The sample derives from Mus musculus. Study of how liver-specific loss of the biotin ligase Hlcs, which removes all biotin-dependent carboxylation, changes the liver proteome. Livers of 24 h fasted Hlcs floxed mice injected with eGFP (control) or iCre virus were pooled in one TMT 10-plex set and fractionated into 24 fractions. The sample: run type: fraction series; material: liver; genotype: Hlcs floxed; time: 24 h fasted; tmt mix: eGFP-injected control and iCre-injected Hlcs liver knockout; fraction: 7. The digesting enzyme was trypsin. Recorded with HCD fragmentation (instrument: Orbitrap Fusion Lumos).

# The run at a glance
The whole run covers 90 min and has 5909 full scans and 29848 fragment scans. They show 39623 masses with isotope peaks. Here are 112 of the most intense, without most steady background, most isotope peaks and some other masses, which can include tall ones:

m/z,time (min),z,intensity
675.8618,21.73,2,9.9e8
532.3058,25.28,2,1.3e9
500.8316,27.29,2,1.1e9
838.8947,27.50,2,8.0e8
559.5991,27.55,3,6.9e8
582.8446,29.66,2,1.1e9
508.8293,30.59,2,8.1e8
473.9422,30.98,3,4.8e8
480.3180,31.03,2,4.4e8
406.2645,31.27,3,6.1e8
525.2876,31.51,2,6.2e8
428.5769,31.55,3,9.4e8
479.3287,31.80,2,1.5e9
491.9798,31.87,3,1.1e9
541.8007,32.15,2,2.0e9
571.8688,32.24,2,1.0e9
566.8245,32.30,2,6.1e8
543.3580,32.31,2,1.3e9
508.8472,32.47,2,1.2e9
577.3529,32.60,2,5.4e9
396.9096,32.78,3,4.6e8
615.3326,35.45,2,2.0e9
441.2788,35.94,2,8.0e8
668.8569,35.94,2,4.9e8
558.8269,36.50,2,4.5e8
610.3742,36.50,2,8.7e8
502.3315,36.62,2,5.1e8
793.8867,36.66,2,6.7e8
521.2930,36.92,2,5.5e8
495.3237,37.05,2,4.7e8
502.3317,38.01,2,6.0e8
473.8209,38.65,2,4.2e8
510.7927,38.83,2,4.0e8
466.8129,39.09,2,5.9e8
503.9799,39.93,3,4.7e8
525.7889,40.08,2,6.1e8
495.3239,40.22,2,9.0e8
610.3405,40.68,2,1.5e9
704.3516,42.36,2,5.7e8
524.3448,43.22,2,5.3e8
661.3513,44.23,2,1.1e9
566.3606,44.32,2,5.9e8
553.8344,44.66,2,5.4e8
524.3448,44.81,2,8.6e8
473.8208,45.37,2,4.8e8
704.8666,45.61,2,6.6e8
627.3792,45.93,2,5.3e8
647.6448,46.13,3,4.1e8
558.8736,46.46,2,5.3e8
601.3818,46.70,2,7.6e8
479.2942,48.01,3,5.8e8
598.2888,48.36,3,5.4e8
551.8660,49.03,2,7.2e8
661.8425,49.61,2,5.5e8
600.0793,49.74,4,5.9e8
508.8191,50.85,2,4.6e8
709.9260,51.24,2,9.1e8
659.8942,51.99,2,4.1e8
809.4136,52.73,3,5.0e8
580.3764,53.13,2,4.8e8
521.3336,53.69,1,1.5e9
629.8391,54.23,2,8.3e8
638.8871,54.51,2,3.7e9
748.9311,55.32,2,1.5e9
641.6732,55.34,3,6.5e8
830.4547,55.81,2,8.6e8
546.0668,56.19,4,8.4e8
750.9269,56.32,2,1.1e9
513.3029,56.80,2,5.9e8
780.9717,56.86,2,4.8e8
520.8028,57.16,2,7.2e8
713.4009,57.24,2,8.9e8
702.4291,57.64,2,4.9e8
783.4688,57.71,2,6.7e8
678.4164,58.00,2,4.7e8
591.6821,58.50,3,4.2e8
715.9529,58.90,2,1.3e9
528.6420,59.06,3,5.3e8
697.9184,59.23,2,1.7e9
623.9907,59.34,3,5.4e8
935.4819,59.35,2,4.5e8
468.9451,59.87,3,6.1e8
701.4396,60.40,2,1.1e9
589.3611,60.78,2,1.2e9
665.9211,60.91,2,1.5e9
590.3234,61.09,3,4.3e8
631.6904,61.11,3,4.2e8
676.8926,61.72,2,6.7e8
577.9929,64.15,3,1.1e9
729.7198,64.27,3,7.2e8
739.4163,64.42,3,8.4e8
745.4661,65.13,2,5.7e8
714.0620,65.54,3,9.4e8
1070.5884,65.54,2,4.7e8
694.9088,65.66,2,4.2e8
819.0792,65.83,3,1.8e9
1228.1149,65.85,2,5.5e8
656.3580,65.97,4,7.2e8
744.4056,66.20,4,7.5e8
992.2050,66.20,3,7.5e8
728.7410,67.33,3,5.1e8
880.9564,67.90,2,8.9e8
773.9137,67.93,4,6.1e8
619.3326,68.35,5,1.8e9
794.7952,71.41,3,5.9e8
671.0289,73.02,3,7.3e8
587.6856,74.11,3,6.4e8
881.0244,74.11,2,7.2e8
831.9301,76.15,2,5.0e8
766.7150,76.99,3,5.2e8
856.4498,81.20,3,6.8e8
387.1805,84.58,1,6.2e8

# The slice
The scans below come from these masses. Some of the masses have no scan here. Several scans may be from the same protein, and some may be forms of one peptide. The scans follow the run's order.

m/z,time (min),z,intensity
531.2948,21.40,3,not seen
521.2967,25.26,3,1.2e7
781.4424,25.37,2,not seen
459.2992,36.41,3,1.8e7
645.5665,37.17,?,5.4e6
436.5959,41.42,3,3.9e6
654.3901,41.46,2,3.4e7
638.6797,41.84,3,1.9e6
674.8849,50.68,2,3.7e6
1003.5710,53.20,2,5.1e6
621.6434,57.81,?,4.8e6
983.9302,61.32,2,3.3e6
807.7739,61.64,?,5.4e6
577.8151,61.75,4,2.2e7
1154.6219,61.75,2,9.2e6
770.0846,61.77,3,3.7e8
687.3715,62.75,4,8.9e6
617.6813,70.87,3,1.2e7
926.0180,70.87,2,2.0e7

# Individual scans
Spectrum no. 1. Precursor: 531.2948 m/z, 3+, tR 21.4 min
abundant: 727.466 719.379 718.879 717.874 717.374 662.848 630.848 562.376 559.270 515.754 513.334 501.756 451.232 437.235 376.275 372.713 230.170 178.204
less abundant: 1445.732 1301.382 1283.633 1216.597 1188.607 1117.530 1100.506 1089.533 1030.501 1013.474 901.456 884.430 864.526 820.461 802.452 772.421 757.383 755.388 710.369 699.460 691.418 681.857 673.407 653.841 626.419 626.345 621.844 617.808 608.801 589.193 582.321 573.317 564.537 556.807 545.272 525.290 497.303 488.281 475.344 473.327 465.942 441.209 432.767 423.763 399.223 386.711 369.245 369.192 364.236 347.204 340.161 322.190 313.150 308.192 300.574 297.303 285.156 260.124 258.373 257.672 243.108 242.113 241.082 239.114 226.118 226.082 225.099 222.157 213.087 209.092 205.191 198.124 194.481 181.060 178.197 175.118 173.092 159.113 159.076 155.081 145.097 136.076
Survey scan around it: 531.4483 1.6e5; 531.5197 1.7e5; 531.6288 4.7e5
Explained peaks: 376.275 y1, 475.344 y2, 562.376 y3, 691.418 y4, 820.461 y5, 322.190 b3 2+, 772.421 b4, 386.711 b4 2+, 901.456 b5, 451.232 b5 2+, 1030.501 b6, 515.754 b6 2+, 1117.530 b7, 559.270 b7 2+, 1216.597 b8, 608.801 b8 2+, 673.407 y4-H2O, 802.452 y5-H2O, 497.303 b2-NH3, 626.345 b3-NH3, 755.388 b4-NH3, 884.430 b5-NH3, 1013.474 b6-NH3, 1100.506 b7-NH3, 1089.533 a7, 1188.607 a8, 525.290 precursor-H2O 3+, 230.170 cleaved tag
Ranked matches:
- (tmt)-RQEEEESVK(tmt) [almost certain]

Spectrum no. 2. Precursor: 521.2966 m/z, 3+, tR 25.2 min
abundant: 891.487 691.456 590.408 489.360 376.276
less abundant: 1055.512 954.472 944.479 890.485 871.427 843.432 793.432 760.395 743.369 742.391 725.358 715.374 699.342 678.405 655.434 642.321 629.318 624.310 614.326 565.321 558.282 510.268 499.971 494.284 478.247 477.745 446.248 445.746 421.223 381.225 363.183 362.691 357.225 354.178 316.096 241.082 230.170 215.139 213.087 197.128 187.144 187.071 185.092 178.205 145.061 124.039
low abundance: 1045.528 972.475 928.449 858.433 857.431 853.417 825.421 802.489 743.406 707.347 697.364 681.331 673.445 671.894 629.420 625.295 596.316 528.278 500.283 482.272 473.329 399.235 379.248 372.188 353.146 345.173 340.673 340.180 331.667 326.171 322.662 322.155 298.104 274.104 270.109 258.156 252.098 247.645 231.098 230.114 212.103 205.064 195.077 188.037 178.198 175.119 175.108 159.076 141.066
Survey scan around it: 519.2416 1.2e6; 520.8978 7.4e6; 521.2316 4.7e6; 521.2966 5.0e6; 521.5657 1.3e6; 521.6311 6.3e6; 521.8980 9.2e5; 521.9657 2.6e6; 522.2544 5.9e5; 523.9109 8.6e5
Explained peaks: 376.276 y1, 489.360 y2, 590.408 y3, 691.456 y4, 399.235 b3, 528.278 b4, 642.321 b5, 743.369 b6, 372.188 b6 2+, 871.427 b7, 972.475 b8, 673.445 y4-H2O, 802.489 y5-NH3, 381.225 b3-H2O, 510.268 b4-H2O, 624.310 b5-H2O, 625.295 b5-NH3, 725.358 b6-H2O, 363.183 b6-H2O 2+, 853.417 b7-H2O, 954.472 b8-H2O, 1055.512 b9-H2O, 215.139 a2, 500.283 a4, 614.326 a5, 715.374 a6, 843.432 a7, 944.479 a8, 212.103 int(TQ-H2O), 230.114 int(TQ), 230.170 cleaved tag
Ranked matches:
- ELRENTQTTIK(tmt) [almost certain]

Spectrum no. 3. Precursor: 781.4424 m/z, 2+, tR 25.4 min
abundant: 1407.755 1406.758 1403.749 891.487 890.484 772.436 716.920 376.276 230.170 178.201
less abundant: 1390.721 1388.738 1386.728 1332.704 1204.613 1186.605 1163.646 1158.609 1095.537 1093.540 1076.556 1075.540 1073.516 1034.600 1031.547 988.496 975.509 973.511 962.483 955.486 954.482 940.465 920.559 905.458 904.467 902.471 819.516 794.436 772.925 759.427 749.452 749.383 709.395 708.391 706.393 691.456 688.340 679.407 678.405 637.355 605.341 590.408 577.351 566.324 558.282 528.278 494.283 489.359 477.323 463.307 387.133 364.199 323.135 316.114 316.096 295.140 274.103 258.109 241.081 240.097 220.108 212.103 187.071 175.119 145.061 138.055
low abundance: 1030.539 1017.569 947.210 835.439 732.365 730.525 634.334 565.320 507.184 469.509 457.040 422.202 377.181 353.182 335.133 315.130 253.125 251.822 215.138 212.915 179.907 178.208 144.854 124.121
The same neutral mass as scan 2, at another charge and at about the same time. Recurring here: that scan's b4, y1, y2, y3 and y4.
Explained peaks: 376.276 y1, 489.359 y2, 590.408 y3, 691.456 y4, 819.516 y5, 920.559 y6, 1034.600 y7, 1163.646 y8, 716.920 y10 2+, 528.278 b4, 1073.516 b9, 1186.605 b10, 1017.569 y7-NH3, 215.138 a2, 1158.609 a10, 772.436 precursor-H2O 2+, 772.925 precursor-NH3 2+, 230.170 cleaved tag
Ranked matches:
- ELRENTQTTIK(tmt) [almost certain]

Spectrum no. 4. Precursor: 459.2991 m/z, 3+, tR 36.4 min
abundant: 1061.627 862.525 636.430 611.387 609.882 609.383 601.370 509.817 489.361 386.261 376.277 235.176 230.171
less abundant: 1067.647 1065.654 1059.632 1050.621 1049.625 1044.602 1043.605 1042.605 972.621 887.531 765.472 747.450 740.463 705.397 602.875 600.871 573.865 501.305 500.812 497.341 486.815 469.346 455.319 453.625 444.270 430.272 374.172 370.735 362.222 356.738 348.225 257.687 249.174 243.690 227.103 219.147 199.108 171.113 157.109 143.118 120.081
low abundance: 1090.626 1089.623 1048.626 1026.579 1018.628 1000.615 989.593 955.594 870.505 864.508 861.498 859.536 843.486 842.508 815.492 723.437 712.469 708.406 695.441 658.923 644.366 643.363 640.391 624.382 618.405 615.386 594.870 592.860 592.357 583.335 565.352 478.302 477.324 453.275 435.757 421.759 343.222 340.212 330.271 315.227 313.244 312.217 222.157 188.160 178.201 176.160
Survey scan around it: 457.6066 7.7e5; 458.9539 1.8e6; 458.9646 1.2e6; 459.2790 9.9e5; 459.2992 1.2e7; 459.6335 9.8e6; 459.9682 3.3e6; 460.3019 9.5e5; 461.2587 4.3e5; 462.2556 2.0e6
Explained peaks: 376.277 y1, 489.361 y2, 636.430 y3, 765.472 y4, 862.525 y5, 257.687 b2 2+, 740.463 b4, 370.735 b4 2+, 887.531 b5, 444.270 b5 2+, 1000.615 b6, 500.812 b6 2+, 497.341 b2-NH3, 249.174 b2-NH3 2+, 723.437 b4-NH3, 362.222 b4-NH3 2+, 870.505 b5-NH3, 435.757 b5-NH3 2+, 712.469 a4, 859.536 a5, 972.621 a6, 453.625 precursor-NH3 3+, 374.172 int(PEF), 120.081 imm F, 230.171 cleaved tag
Ranked matches:
- RK(tmt)PEFLK(tmt) [highly likely]

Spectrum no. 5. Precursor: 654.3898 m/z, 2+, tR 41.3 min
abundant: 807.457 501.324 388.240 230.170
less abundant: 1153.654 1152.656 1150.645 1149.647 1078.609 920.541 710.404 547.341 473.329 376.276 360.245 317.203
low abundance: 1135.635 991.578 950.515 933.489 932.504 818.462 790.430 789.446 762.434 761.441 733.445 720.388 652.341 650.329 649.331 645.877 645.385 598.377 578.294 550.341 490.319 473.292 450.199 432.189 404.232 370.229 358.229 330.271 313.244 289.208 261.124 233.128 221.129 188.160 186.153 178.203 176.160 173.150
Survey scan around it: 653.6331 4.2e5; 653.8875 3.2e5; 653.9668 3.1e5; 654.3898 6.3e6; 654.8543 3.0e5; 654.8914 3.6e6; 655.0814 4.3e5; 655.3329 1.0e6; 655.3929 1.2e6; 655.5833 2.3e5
Explained peaks: 376.276 y1, 490.319 y2, 547.341 y3, 710.404 y4, 807.457 y5, 404.232 y5 2+, 920.541 y6, 991.578 y7, 317.203 b1, 388.240 b2, 501.324 b3, 598.377 b4, 761.441 b5, 818.462 b6, 932.504 b7, 473.292 y2-NH3, 790.430 y5-NH3, 370.229 b2-H2O, 289.208 a1, 360.245 a2, 473.329 a3, 733.445 a5, 645.385 precursor-H2O 2+, 645.877 precursor-NH3 2+, 233.128 int(PY-CO), 261.124 int(PY), 432.189 int(PYGN), 230.170 cleaved tag
Ranked matches:
- (tmt)-SAIPYGNK(tmt) [almost certain]

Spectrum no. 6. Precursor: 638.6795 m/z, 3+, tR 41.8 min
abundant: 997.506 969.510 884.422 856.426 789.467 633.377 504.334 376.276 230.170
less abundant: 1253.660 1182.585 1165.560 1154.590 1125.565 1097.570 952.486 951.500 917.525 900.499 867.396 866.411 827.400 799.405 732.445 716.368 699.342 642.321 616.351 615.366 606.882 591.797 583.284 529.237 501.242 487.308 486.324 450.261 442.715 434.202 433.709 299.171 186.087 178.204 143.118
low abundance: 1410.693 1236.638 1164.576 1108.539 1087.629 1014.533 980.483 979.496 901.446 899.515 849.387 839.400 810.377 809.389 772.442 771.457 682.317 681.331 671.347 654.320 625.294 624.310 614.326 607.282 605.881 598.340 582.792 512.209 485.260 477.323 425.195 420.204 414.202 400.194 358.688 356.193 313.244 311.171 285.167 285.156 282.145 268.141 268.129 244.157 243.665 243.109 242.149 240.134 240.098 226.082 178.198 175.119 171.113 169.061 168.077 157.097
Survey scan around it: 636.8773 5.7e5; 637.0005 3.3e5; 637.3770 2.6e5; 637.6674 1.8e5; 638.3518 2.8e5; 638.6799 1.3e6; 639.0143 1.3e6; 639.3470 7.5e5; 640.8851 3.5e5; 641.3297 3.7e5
Explained peaks: 376.276 y1, 504.334 y2, 633.377 y3, 732.445 y4, 789.467 y5, 917.525 y6, 1087.629 y8, 285.167 b2, 400.194 b3, 529.237 b4, 642.321 b5, 699.342 b6, 827.400 b7, 414.202 b7 2+, 884.422 b8, 442.715 b8 2+, 997.506 b9, 1125.565 b10, 1182.585 b11, 591.797 b11 2+, 1410.693 b13, 486.324 y2-H2O, 487.308 y2-NH3, 244.157 y2-NH3 2+, 615.366 y3-H2O, 616.351 y3-NH3, 771.457 y5-H2O, 772.442 y5-NH3, 899.515 y6-H2O, 900.499 y6-NH3, 450.261 y6-H2O 2+, 268.141 b2-NH3, 512.209 b4-NH3, 624.310 b5-H2O, 625.294 b5-NH3, 681.331 b6-H2O, 682.317 b6-NH3, 809.389 b7-H2O, 810.377 b7-NH3, 866.411 b8-H2O, 867.396 b8-NH3, 433.709 b8-H2O 2+, 434.202 b8-NH3 2+, 979.496 b9-H2O, 980.483 b9-NH3, 1108.539 b10-NH3, 1164.576 b11-H2O, 1165.560 b11-NH3, 582.792 b11-H2O 2+, 583.284 b11-NH3 2+, 501.242 a4, 614.326 a5, 671.347 a6, 799.405 a7, 856.426 a8, 969.510 a9, 1097.570 a10, 1154.590 a11, 143.118 int(LG-CO), 157.097 int(GV), 171.113 int(LG), 186.087 int(GQ), 242.149 int(LQ), 243.109 int(GQG), 285.156 int(QGV), 299.171 int(LGQ), 356.193 int(LGQG), 230.170 cleaved tag
Ranked matches:
- QRDELGQGLQGVEQK(tmt) [almost certain]

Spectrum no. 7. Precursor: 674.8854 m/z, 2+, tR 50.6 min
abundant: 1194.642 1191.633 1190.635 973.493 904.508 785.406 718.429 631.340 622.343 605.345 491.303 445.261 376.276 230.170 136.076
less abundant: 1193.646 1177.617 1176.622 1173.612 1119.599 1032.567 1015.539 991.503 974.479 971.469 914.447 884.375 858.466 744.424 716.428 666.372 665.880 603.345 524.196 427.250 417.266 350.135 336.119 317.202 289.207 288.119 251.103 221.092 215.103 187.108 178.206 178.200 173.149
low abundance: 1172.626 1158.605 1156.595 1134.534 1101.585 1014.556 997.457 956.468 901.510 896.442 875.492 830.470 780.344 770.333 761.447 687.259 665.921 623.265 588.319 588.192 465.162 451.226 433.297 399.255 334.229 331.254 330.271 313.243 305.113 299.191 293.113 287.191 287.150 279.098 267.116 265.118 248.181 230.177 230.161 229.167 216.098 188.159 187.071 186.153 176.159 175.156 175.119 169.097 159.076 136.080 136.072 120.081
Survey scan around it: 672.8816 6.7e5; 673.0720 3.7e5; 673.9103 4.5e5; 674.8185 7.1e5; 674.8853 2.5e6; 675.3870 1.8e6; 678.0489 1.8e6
Explained peaks: 376.276 y1, 491.303 y2, 605.345 y3, 718.429 y4, 904.508 y5, 1032.567 y6, 317.202 b1, 445.261 b2, 631.340 b3, 744.424 b4, 858.466 b5, 973.493 b6, 588.319 y3-NH3, 1014.556 y6-H2O, 1015.539 y6-NH3, 427.250 b2-H2O, 956.468 b6-NH3, 289.207 a1, 417.266 a2, 603.345 a3, 716.428 a4, 830.470 a5, 665.880 precursor-H2O 2+, 666.372 precursor-NH3 2+, 230.170 cleaved tag
Ranked matches:
- (tmt)-SQWLNDK(tmt) [almost certain]

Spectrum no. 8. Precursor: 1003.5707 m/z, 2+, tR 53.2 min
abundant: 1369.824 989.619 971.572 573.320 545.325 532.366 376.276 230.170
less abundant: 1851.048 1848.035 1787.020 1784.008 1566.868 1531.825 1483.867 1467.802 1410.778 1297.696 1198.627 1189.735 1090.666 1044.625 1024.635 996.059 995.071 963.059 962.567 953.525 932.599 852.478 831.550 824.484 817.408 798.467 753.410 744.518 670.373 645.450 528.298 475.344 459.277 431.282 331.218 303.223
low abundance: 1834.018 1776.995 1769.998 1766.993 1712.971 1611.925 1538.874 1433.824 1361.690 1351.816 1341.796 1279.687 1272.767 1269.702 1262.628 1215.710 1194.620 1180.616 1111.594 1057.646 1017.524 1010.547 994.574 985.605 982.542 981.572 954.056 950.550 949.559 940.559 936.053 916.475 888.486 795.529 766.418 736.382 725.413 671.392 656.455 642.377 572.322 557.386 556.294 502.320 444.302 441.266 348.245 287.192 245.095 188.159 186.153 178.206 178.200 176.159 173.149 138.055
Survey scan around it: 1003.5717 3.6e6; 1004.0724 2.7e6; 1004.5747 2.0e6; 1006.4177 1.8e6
Explained peaks: 376.276 y1, 475.344 y2, 532.366 y3, 645.450 y4, 744.518 y5, 831.550 y6, 932.599 y7, 989.619 y8, 1090.666 y9, 1189.735 y10, 1433.824 y12, 331.218 b1, 459.277 b2, 573.320 b3, 670.373 b4, 817.408 b5, 916.475 b6, 1017.524 b7, 1262.628 b10, 1361.690 b11, 1272.767 y11-CH4SO, 1369.824 y12-CH4SO, 1483.867 y13-CH4SO, 1611.925 y14-CH4SO, 441.266 b2-H2O, 556.294 b3-NH3, 753.410 b5-CH4SO, 852.478 b6-CH4SO, 953.525 b7-CH4SO, 1010.547 b8-CH4SO, 1111.594 b9-CH4SO, 1198.627 b10-CH4SO, 1297.696 b11-CH4SO, 1410.778 b12-CH4SO, 1467.802 b13-CH4SO, 1566.868 b14-CH4SO, 303.223 a1, 431.282 a2, 545.325 a3, 642.377 a4, 888.486 a6, 971.572 precursor-CH4SO 2+, 994.574 precursor-H2O 2+, 245.095 int(PM(ox)), 230.170 cleaved tag, 995.071 precursor-H2O 2+ M+1
Ranked matches:
- (tmt)-TQNPM(ox)VTGTSVLGVK(tmt) [almost certain]

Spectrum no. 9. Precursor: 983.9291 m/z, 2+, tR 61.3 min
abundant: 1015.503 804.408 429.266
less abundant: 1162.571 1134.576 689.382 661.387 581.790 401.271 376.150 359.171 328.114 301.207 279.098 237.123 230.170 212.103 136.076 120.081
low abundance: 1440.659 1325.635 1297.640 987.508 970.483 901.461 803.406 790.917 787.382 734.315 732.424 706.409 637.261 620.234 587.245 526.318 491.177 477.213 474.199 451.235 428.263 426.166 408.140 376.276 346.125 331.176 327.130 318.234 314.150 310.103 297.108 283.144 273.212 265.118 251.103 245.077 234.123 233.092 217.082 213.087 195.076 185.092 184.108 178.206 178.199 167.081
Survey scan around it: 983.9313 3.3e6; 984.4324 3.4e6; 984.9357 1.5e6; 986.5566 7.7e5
Explained peaks: 297.108 y2, 301.207 b1, 429.266 b2, 526.318 b3, 689.382 b4, 804.408 b5, 901.461 b6, 1015.503 b7, 1162.571 b8, 1325.635 b9, 1440.659 b10, 279.098 y2-H2O, 787.382 b5-NH3, 273.212 a1, 401.271 a2, 661.387 a4, 987.508 a7, 1134.576 a8, 1297.640 a9, 184.108 int(PN-CO), 185.092 int(DP-CO), 212.103 int(PN), 213.087 int(DP), 217.082 int(DE-CO), 237.123 int(TY-CO), 245.077 int(DE), 265.118 int(TY), 327.130 int(DPN), 328.114 int(DET-H2O), 346.125 int(DET), 359.171 int(PNF), 376.150 int(PYD), 408.140 int(YDE), 426.166 int(FYD), 474.199 int(DPNF), 587.245 int(PYDPN), 637.261 int(PNFYD), 734.315 int(PYDPNF), 120.081 imm F, 136.076 imm Y, 230.170 cleaved tag
Ranked matches:
- (tmt)-AQPYDPNFYDETYD [almost certain]

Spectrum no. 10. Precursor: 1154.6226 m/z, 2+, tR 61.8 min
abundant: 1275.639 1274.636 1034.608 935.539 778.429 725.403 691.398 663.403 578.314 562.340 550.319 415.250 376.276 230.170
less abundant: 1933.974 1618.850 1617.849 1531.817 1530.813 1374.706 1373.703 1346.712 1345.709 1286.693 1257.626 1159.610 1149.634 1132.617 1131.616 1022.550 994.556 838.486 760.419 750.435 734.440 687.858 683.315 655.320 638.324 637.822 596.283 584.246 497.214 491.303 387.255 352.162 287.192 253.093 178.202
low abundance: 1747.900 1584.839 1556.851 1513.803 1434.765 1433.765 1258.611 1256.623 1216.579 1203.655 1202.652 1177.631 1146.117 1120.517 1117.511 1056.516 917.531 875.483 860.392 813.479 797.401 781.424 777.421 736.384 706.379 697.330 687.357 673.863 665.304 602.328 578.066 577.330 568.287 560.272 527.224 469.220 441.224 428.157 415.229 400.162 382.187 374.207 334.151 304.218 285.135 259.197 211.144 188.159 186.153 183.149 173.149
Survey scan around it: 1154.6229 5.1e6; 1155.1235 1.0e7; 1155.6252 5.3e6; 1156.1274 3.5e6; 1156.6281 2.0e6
Explained peaks: 376.276 y1, 491.303 y2, 562.340 y3, 725.403 y4, 838.486 y5, 935.539 y6, 1034.608 y7, 1149.634 y8, 1286.693 y9, 1433.765 y10, 1530.813 y11, 1617.849 y12, 287.192 b1, 415.250 b2, 578.314 b3, 691.398 b4, 778.429 b5, 875.483 b6, 1022.550 b7, 1159.610 b8, 1274.636 b9, 637.822 b9 2+, 1373.703 b10, 687.357 b10 2+, 917.531 y6-H2O, 1131.616 y8-H2O, 1132.617 y8-NH3, 760.419 b5-H2O, 1256.623 b9-H2O, 259.197 a1, 387.255 a2, 550.319 a3, 663.403 a4, 750.435 a5, 994.556 a7, 1345.709 a10, 1146.117 precursor-NH3 2+, 183.149 int(PI-CO), 211.144 int(PI), 253.093 int(HD), 285.135 int(FH), 352.162 int(HDV), 374.207 int(PIY), 382.187 int(PFH), 400.162 int(FHD), 469.220 int(SPFH), 497.214 int(PFHD), 560.272 int(PIYAD), 596.283 int(PFHDV), 230.170 cleaved tag, 638.324 b9 2+ M+1, 1275.639 b9 M+1, 1346.712 a10 M+1, 1374.706 b10 M+1, 1434.765 y10 M+1, 1618.850 y12 M+1
Ranked matches:
- (tmt)-GQYISPFHDVPIYADK(tmt) [almost certain]

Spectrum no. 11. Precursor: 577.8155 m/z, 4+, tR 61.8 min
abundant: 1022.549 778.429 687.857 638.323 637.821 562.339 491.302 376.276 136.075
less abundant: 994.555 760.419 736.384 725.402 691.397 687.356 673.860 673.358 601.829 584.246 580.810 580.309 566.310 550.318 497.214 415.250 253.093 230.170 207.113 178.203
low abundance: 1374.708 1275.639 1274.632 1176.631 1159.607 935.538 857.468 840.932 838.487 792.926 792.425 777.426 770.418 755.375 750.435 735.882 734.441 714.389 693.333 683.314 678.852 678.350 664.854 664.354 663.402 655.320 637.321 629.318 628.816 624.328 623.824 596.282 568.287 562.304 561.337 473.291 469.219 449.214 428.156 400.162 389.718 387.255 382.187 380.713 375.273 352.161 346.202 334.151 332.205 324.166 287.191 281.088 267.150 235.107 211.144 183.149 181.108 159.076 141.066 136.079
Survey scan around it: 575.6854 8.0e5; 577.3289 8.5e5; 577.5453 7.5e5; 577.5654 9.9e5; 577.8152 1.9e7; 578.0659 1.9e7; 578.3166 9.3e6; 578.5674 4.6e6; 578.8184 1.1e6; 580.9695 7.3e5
Same neutral mass as scan 10, at another charge and at about the same time. Recurring here: scan 10's b9 2+, b10 2+, y1, y2, y3, y4, y5 and y6.
Explained peaks: 376.276 y1, 491.302 y2, 562.339 y3, 725.402 y4, 838.487 y5, 935.538 y6, 287.191 b1, 415.250 b2, 691.397 b4, 778.429 b5, 1022.549 b7, 1159.607 b8, 580.309 b8 2+, 1274.632 b9, 637.821 b9 2+, 687.356 b10 2+, 735.882 b11 2+, 792.425 b12 2+, 473.291 y2-H2O, 566.310 y8-H2O 2+, 760.419 b5-H2O, 857.468 b6-H2O, 628.816 b9-H2O 2+, 678.350 b10-H2O 2+, 387.255 a2, 550.318 a3, 663.402 a4, 750.435 a5, 994.555 a7, 183.149 int(PI-CO), 207.113 int(YA-CO), 211.144 int(PI), 235.107 int(YA), 253.093 int(HD), 352.161 int(HDV), 382.187 int(PFH), 400.162 int(FHD), 449.214 int(HDVP), 469.219 int(SPFH), 497.214 int(PFHD), 596.282 int(PFHDV), 693.333 int(PFHDVP), 136.075 imm Y, 230.170 cleaved tag, 580.810 b8 2+ M+1, 638.323 b9 2+ M+1, 687.857 b10 2+ M+1, 792.926 b12 2+ M+1, 1275.639 b9 M+1
Ranked matches:
- (tmt)-GQYISPFHDVPIYADK(tmt) [almost certain]

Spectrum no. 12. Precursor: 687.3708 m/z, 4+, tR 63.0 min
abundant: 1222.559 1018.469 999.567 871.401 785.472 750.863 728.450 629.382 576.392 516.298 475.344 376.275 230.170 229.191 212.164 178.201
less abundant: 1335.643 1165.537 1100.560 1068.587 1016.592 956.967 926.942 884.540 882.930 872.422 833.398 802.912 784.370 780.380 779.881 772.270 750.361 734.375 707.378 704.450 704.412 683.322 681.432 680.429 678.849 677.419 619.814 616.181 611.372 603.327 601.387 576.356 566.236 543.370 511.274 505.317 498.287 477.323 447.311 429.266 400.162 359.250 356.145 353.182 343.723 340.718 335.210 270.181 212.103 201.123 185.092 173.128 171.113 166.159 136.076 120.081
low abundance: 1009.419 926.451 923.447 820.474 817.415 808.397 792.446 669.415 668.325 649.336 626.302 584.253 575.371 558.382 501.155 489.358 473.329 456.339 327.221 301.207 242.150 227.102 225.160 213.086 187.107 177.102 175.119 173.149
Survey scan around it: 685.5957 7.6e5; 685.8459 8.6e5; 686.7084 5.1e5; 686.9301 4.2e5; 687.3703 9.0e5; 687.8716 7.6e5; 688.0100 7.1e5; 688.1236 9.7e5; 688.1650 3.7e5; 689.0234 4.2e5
Explained peaks: no ion series assigned
Ranked matches: unknown

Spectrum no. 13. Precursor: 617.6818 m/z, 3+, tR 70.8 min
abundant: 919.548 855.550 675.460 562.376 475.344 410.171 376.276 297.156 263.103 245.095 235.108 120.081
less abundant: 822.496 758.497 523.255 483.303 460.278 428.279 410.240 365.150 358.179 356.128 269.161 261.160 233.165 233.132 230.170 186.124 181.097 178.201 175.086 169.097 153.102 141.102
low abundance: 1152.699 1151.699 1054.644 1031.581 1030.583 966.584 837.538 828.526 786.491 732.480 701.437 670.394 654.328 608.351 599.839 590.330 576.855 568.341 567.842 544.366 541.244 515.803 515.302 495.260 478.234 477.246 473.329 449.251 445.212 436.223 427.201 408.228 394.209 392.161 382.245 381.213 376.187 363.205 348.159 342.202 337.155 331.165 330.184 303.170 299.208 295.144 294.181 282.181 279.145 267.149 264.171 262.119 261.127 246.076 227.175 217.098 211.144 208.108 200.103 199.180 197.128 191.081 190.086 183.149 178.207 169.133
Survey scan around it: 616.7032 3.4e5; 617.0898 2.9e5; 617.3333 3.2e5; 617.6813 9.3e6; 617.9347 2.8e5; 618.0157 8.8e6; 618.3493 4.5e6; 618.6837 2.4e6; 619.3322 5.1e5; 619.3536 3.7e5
Explained peaks: 376.276 y1, 475.344 y2, 562.376 y3, 675.460 y4, 822.496 y5, 919.548 y6, 460.278 y6 2+, 608.351 y9 2+, 263.103 b2, 410.171 b3, 523.255 b4, 544.366 y3-H2O, 758.497 y5-CH4SO, 855.550 y6-CH4SO, 428.279 y6-CH4SO 2+, 1030.583 y7-NH3, 515.302 y7-H2O 2+, 1054.644 y8-CH4SO, 1151.699 y9-CH4SO, 599.839 y9-NH3 2+, 245.095 b2-H2O, 392.161 b3-H2O, 235.108 a2, 495.260 a4, 141.102 int(PA-CO), 169.097 int(PA), 183.149 int(LP-CO), 199.180 int(LL-CO), 200.103 int(AQ), 211.144 int(LP), 227.175 int(LL), 233.132 int(M(ox)I-CO), 233.165 int(FL-CO), 261.127 int(M(ox)I), 261.160 int(FL), 267.149 int(FF-CO), 282.181 int(LPA), 295.144 int(FF), 297.156 int(PAQ), 348.159 int(M(ox)IS), 358.179 int(PM(ox)I), 394.209 int(PAQP), 408.228 int(FFL), 410.240 int(LPAQ), 445.212 int(PM(ox)IS), 541.244 int(PAQPM(ox)), 654.328 int(PAQPM(ox)I), 120.081 imm F, 230.170 cleaved tag, 515.803 y7-H2O 2+ M+1
Ranked matches:
- DFFLLPAQPM(ox)ISVK(tmt) [almost certain]

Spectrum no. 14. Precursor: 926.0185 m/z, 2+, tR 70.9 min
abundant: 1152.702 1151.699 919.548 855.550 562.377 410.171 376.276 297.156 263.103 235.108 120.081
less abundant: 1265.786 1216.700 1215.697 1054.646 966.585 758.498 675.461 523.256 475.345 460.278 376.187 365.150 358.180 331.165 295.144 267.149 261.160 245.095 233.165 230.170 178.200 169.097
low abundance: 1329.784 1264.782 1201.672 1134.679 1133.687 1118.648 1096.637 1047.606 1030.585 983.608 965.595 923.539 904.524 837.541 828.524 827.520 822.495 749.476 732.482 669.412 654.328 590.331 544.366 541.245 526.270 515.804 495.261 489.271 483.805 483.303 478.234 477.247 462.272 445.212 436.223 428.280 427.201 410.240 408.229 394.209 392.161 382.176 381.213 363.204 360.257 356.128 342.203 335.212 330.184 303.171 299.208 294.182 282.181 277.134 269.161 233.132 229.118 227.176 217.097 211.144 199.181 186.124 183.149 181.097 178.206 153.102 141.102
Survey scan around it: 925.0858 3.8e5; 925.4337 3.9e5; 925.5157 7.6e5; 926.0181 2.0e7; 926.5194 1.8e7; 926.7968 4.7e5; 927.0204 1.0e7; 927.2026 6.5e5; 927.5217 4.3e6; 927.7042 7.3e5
The same neutral mass as scan 13, at another charge and at about the same time. The peaks in common include scan 13's b3, b4, y1, y2, y3, y4, y5 and y6.
Explained peaks: 376.276 y1, 475.345 y2, 562.377 y3, 675.461 y4, 822.495 y5, 919.548 y6, 1047.606 y7, 1118.648 y8, 1215.697 y9, 263.103 b2, 410.171 b3, 523.256 b4, 544.366 y3-H2O, 758.498 y5-CH4SO, 855.550 y6-CH4SO, 983.608 y7-CH4SO, 1030.585 y7-NH3, 1054.646 y8-CH4SO, 1151.699 y9-CH4SO, 1264.782 y10-CH4SO, 245.095 b2-H2O, 392.161 b3-H2O, 235.108 a2, 382.176 a3, 495.261 a4, 141.102 int(PA-CO), 169.097 int(PA), 183.149 int(LP-CO), 199.181 int(LL-CO), 211.144 int(LP), 227.176 int(LL), 233.165 int(FL-CO), 261.160 int(FL), 267.149 int(FF-CO), 282.181 int(LPA), 295.144 int(FF), 297.156 int(PAQ), 358.180 int(PM(ox)I), 394.209 int(PAQP), 408.229 int(FFL), 410.240 int(LPAQ), 445.212 int(PM(ox)IS), 541.245 int(PAQPM(ox)), 654.328 int(PAQPM(ox)I), 120.081 imm F, 230.170 cleaved tag, 1152.702 y9-CH4SO M+1, 1216.700 y9 M+1
Ranked matches:
- DFFLLPAQPM(ox)ISVK(tmt) [almost certain]

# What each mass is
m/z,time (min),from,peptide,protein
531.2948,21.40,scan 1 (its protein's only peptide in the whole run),(tmt)-RQEEEESVK(tmt),Ythdf2 (rests on one peptide)
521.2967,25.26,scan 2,ELRENTQTTIK(tmt),Hnrnpk
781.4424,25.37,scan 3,ELRENTQTTIK(tmt),Hnrnpk
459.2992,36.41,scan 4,RK(tmt)PEFLK(tmt),Gstm6
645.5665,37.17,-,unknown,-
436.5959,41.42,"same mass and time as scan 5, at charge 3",(tmt)-SAIPYGNK(tmt),Kmo
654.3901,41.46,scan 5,(tmt)-SAIPYGNK(tmt),Kmo
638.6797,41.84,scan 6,QRDELGQGLQGVEQK(tmt),Ckap4
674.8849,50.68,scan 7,(tmt)-SQWLNDK(tmt),Gstm6
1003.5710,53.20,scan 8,(tmt)-TQNPM(ox)VTGTSVLGVK(tmt),Psmb4
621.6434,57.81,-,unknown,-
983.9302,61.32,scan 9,(tmt)-AQPYDPNFYDETYD,Hnrnpk
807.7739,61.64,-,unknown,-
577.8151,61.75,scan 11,(tmt)-GQYISPFHDVPIYADK(tmt),Ppa1
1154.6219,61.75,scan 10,(tmt)-GQYISPFHDVPIYADK(tmt),Ppa1
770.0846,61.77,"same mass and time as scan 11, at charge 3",(tmt)-GQYISPFHDVPIYADK(tmt),Ppa1
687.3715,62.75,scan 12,unknown,-
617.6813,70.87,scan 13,DFFLLPAQPM(ox)ISVK(tmt),Kmo
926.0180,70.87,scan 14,DFFLLPAQPM(ox)ISVK(tmt),Kmo

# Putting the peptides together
- Scans 2, 3 and 9: 2 peptides of Heterogeneous nuclear ribonucleoprotein K (Hnrnpk, P61979). These scans cover residues 169-179 and 222-235 of its 463 residues.
- Scans 4 and 7: 2 peptides of Glutathione S-transferase Mu 6 (Gstm6, O35660). These scans cover residues 44-50 and 123-129 of its 218 residues.
- Scans 5, 13 and 14: 2 peptides of Kynurenine 3-monooxygenase (Kmo, Q91WN4). These scans cover residues 95-102 and 276-289 of its 479 residues.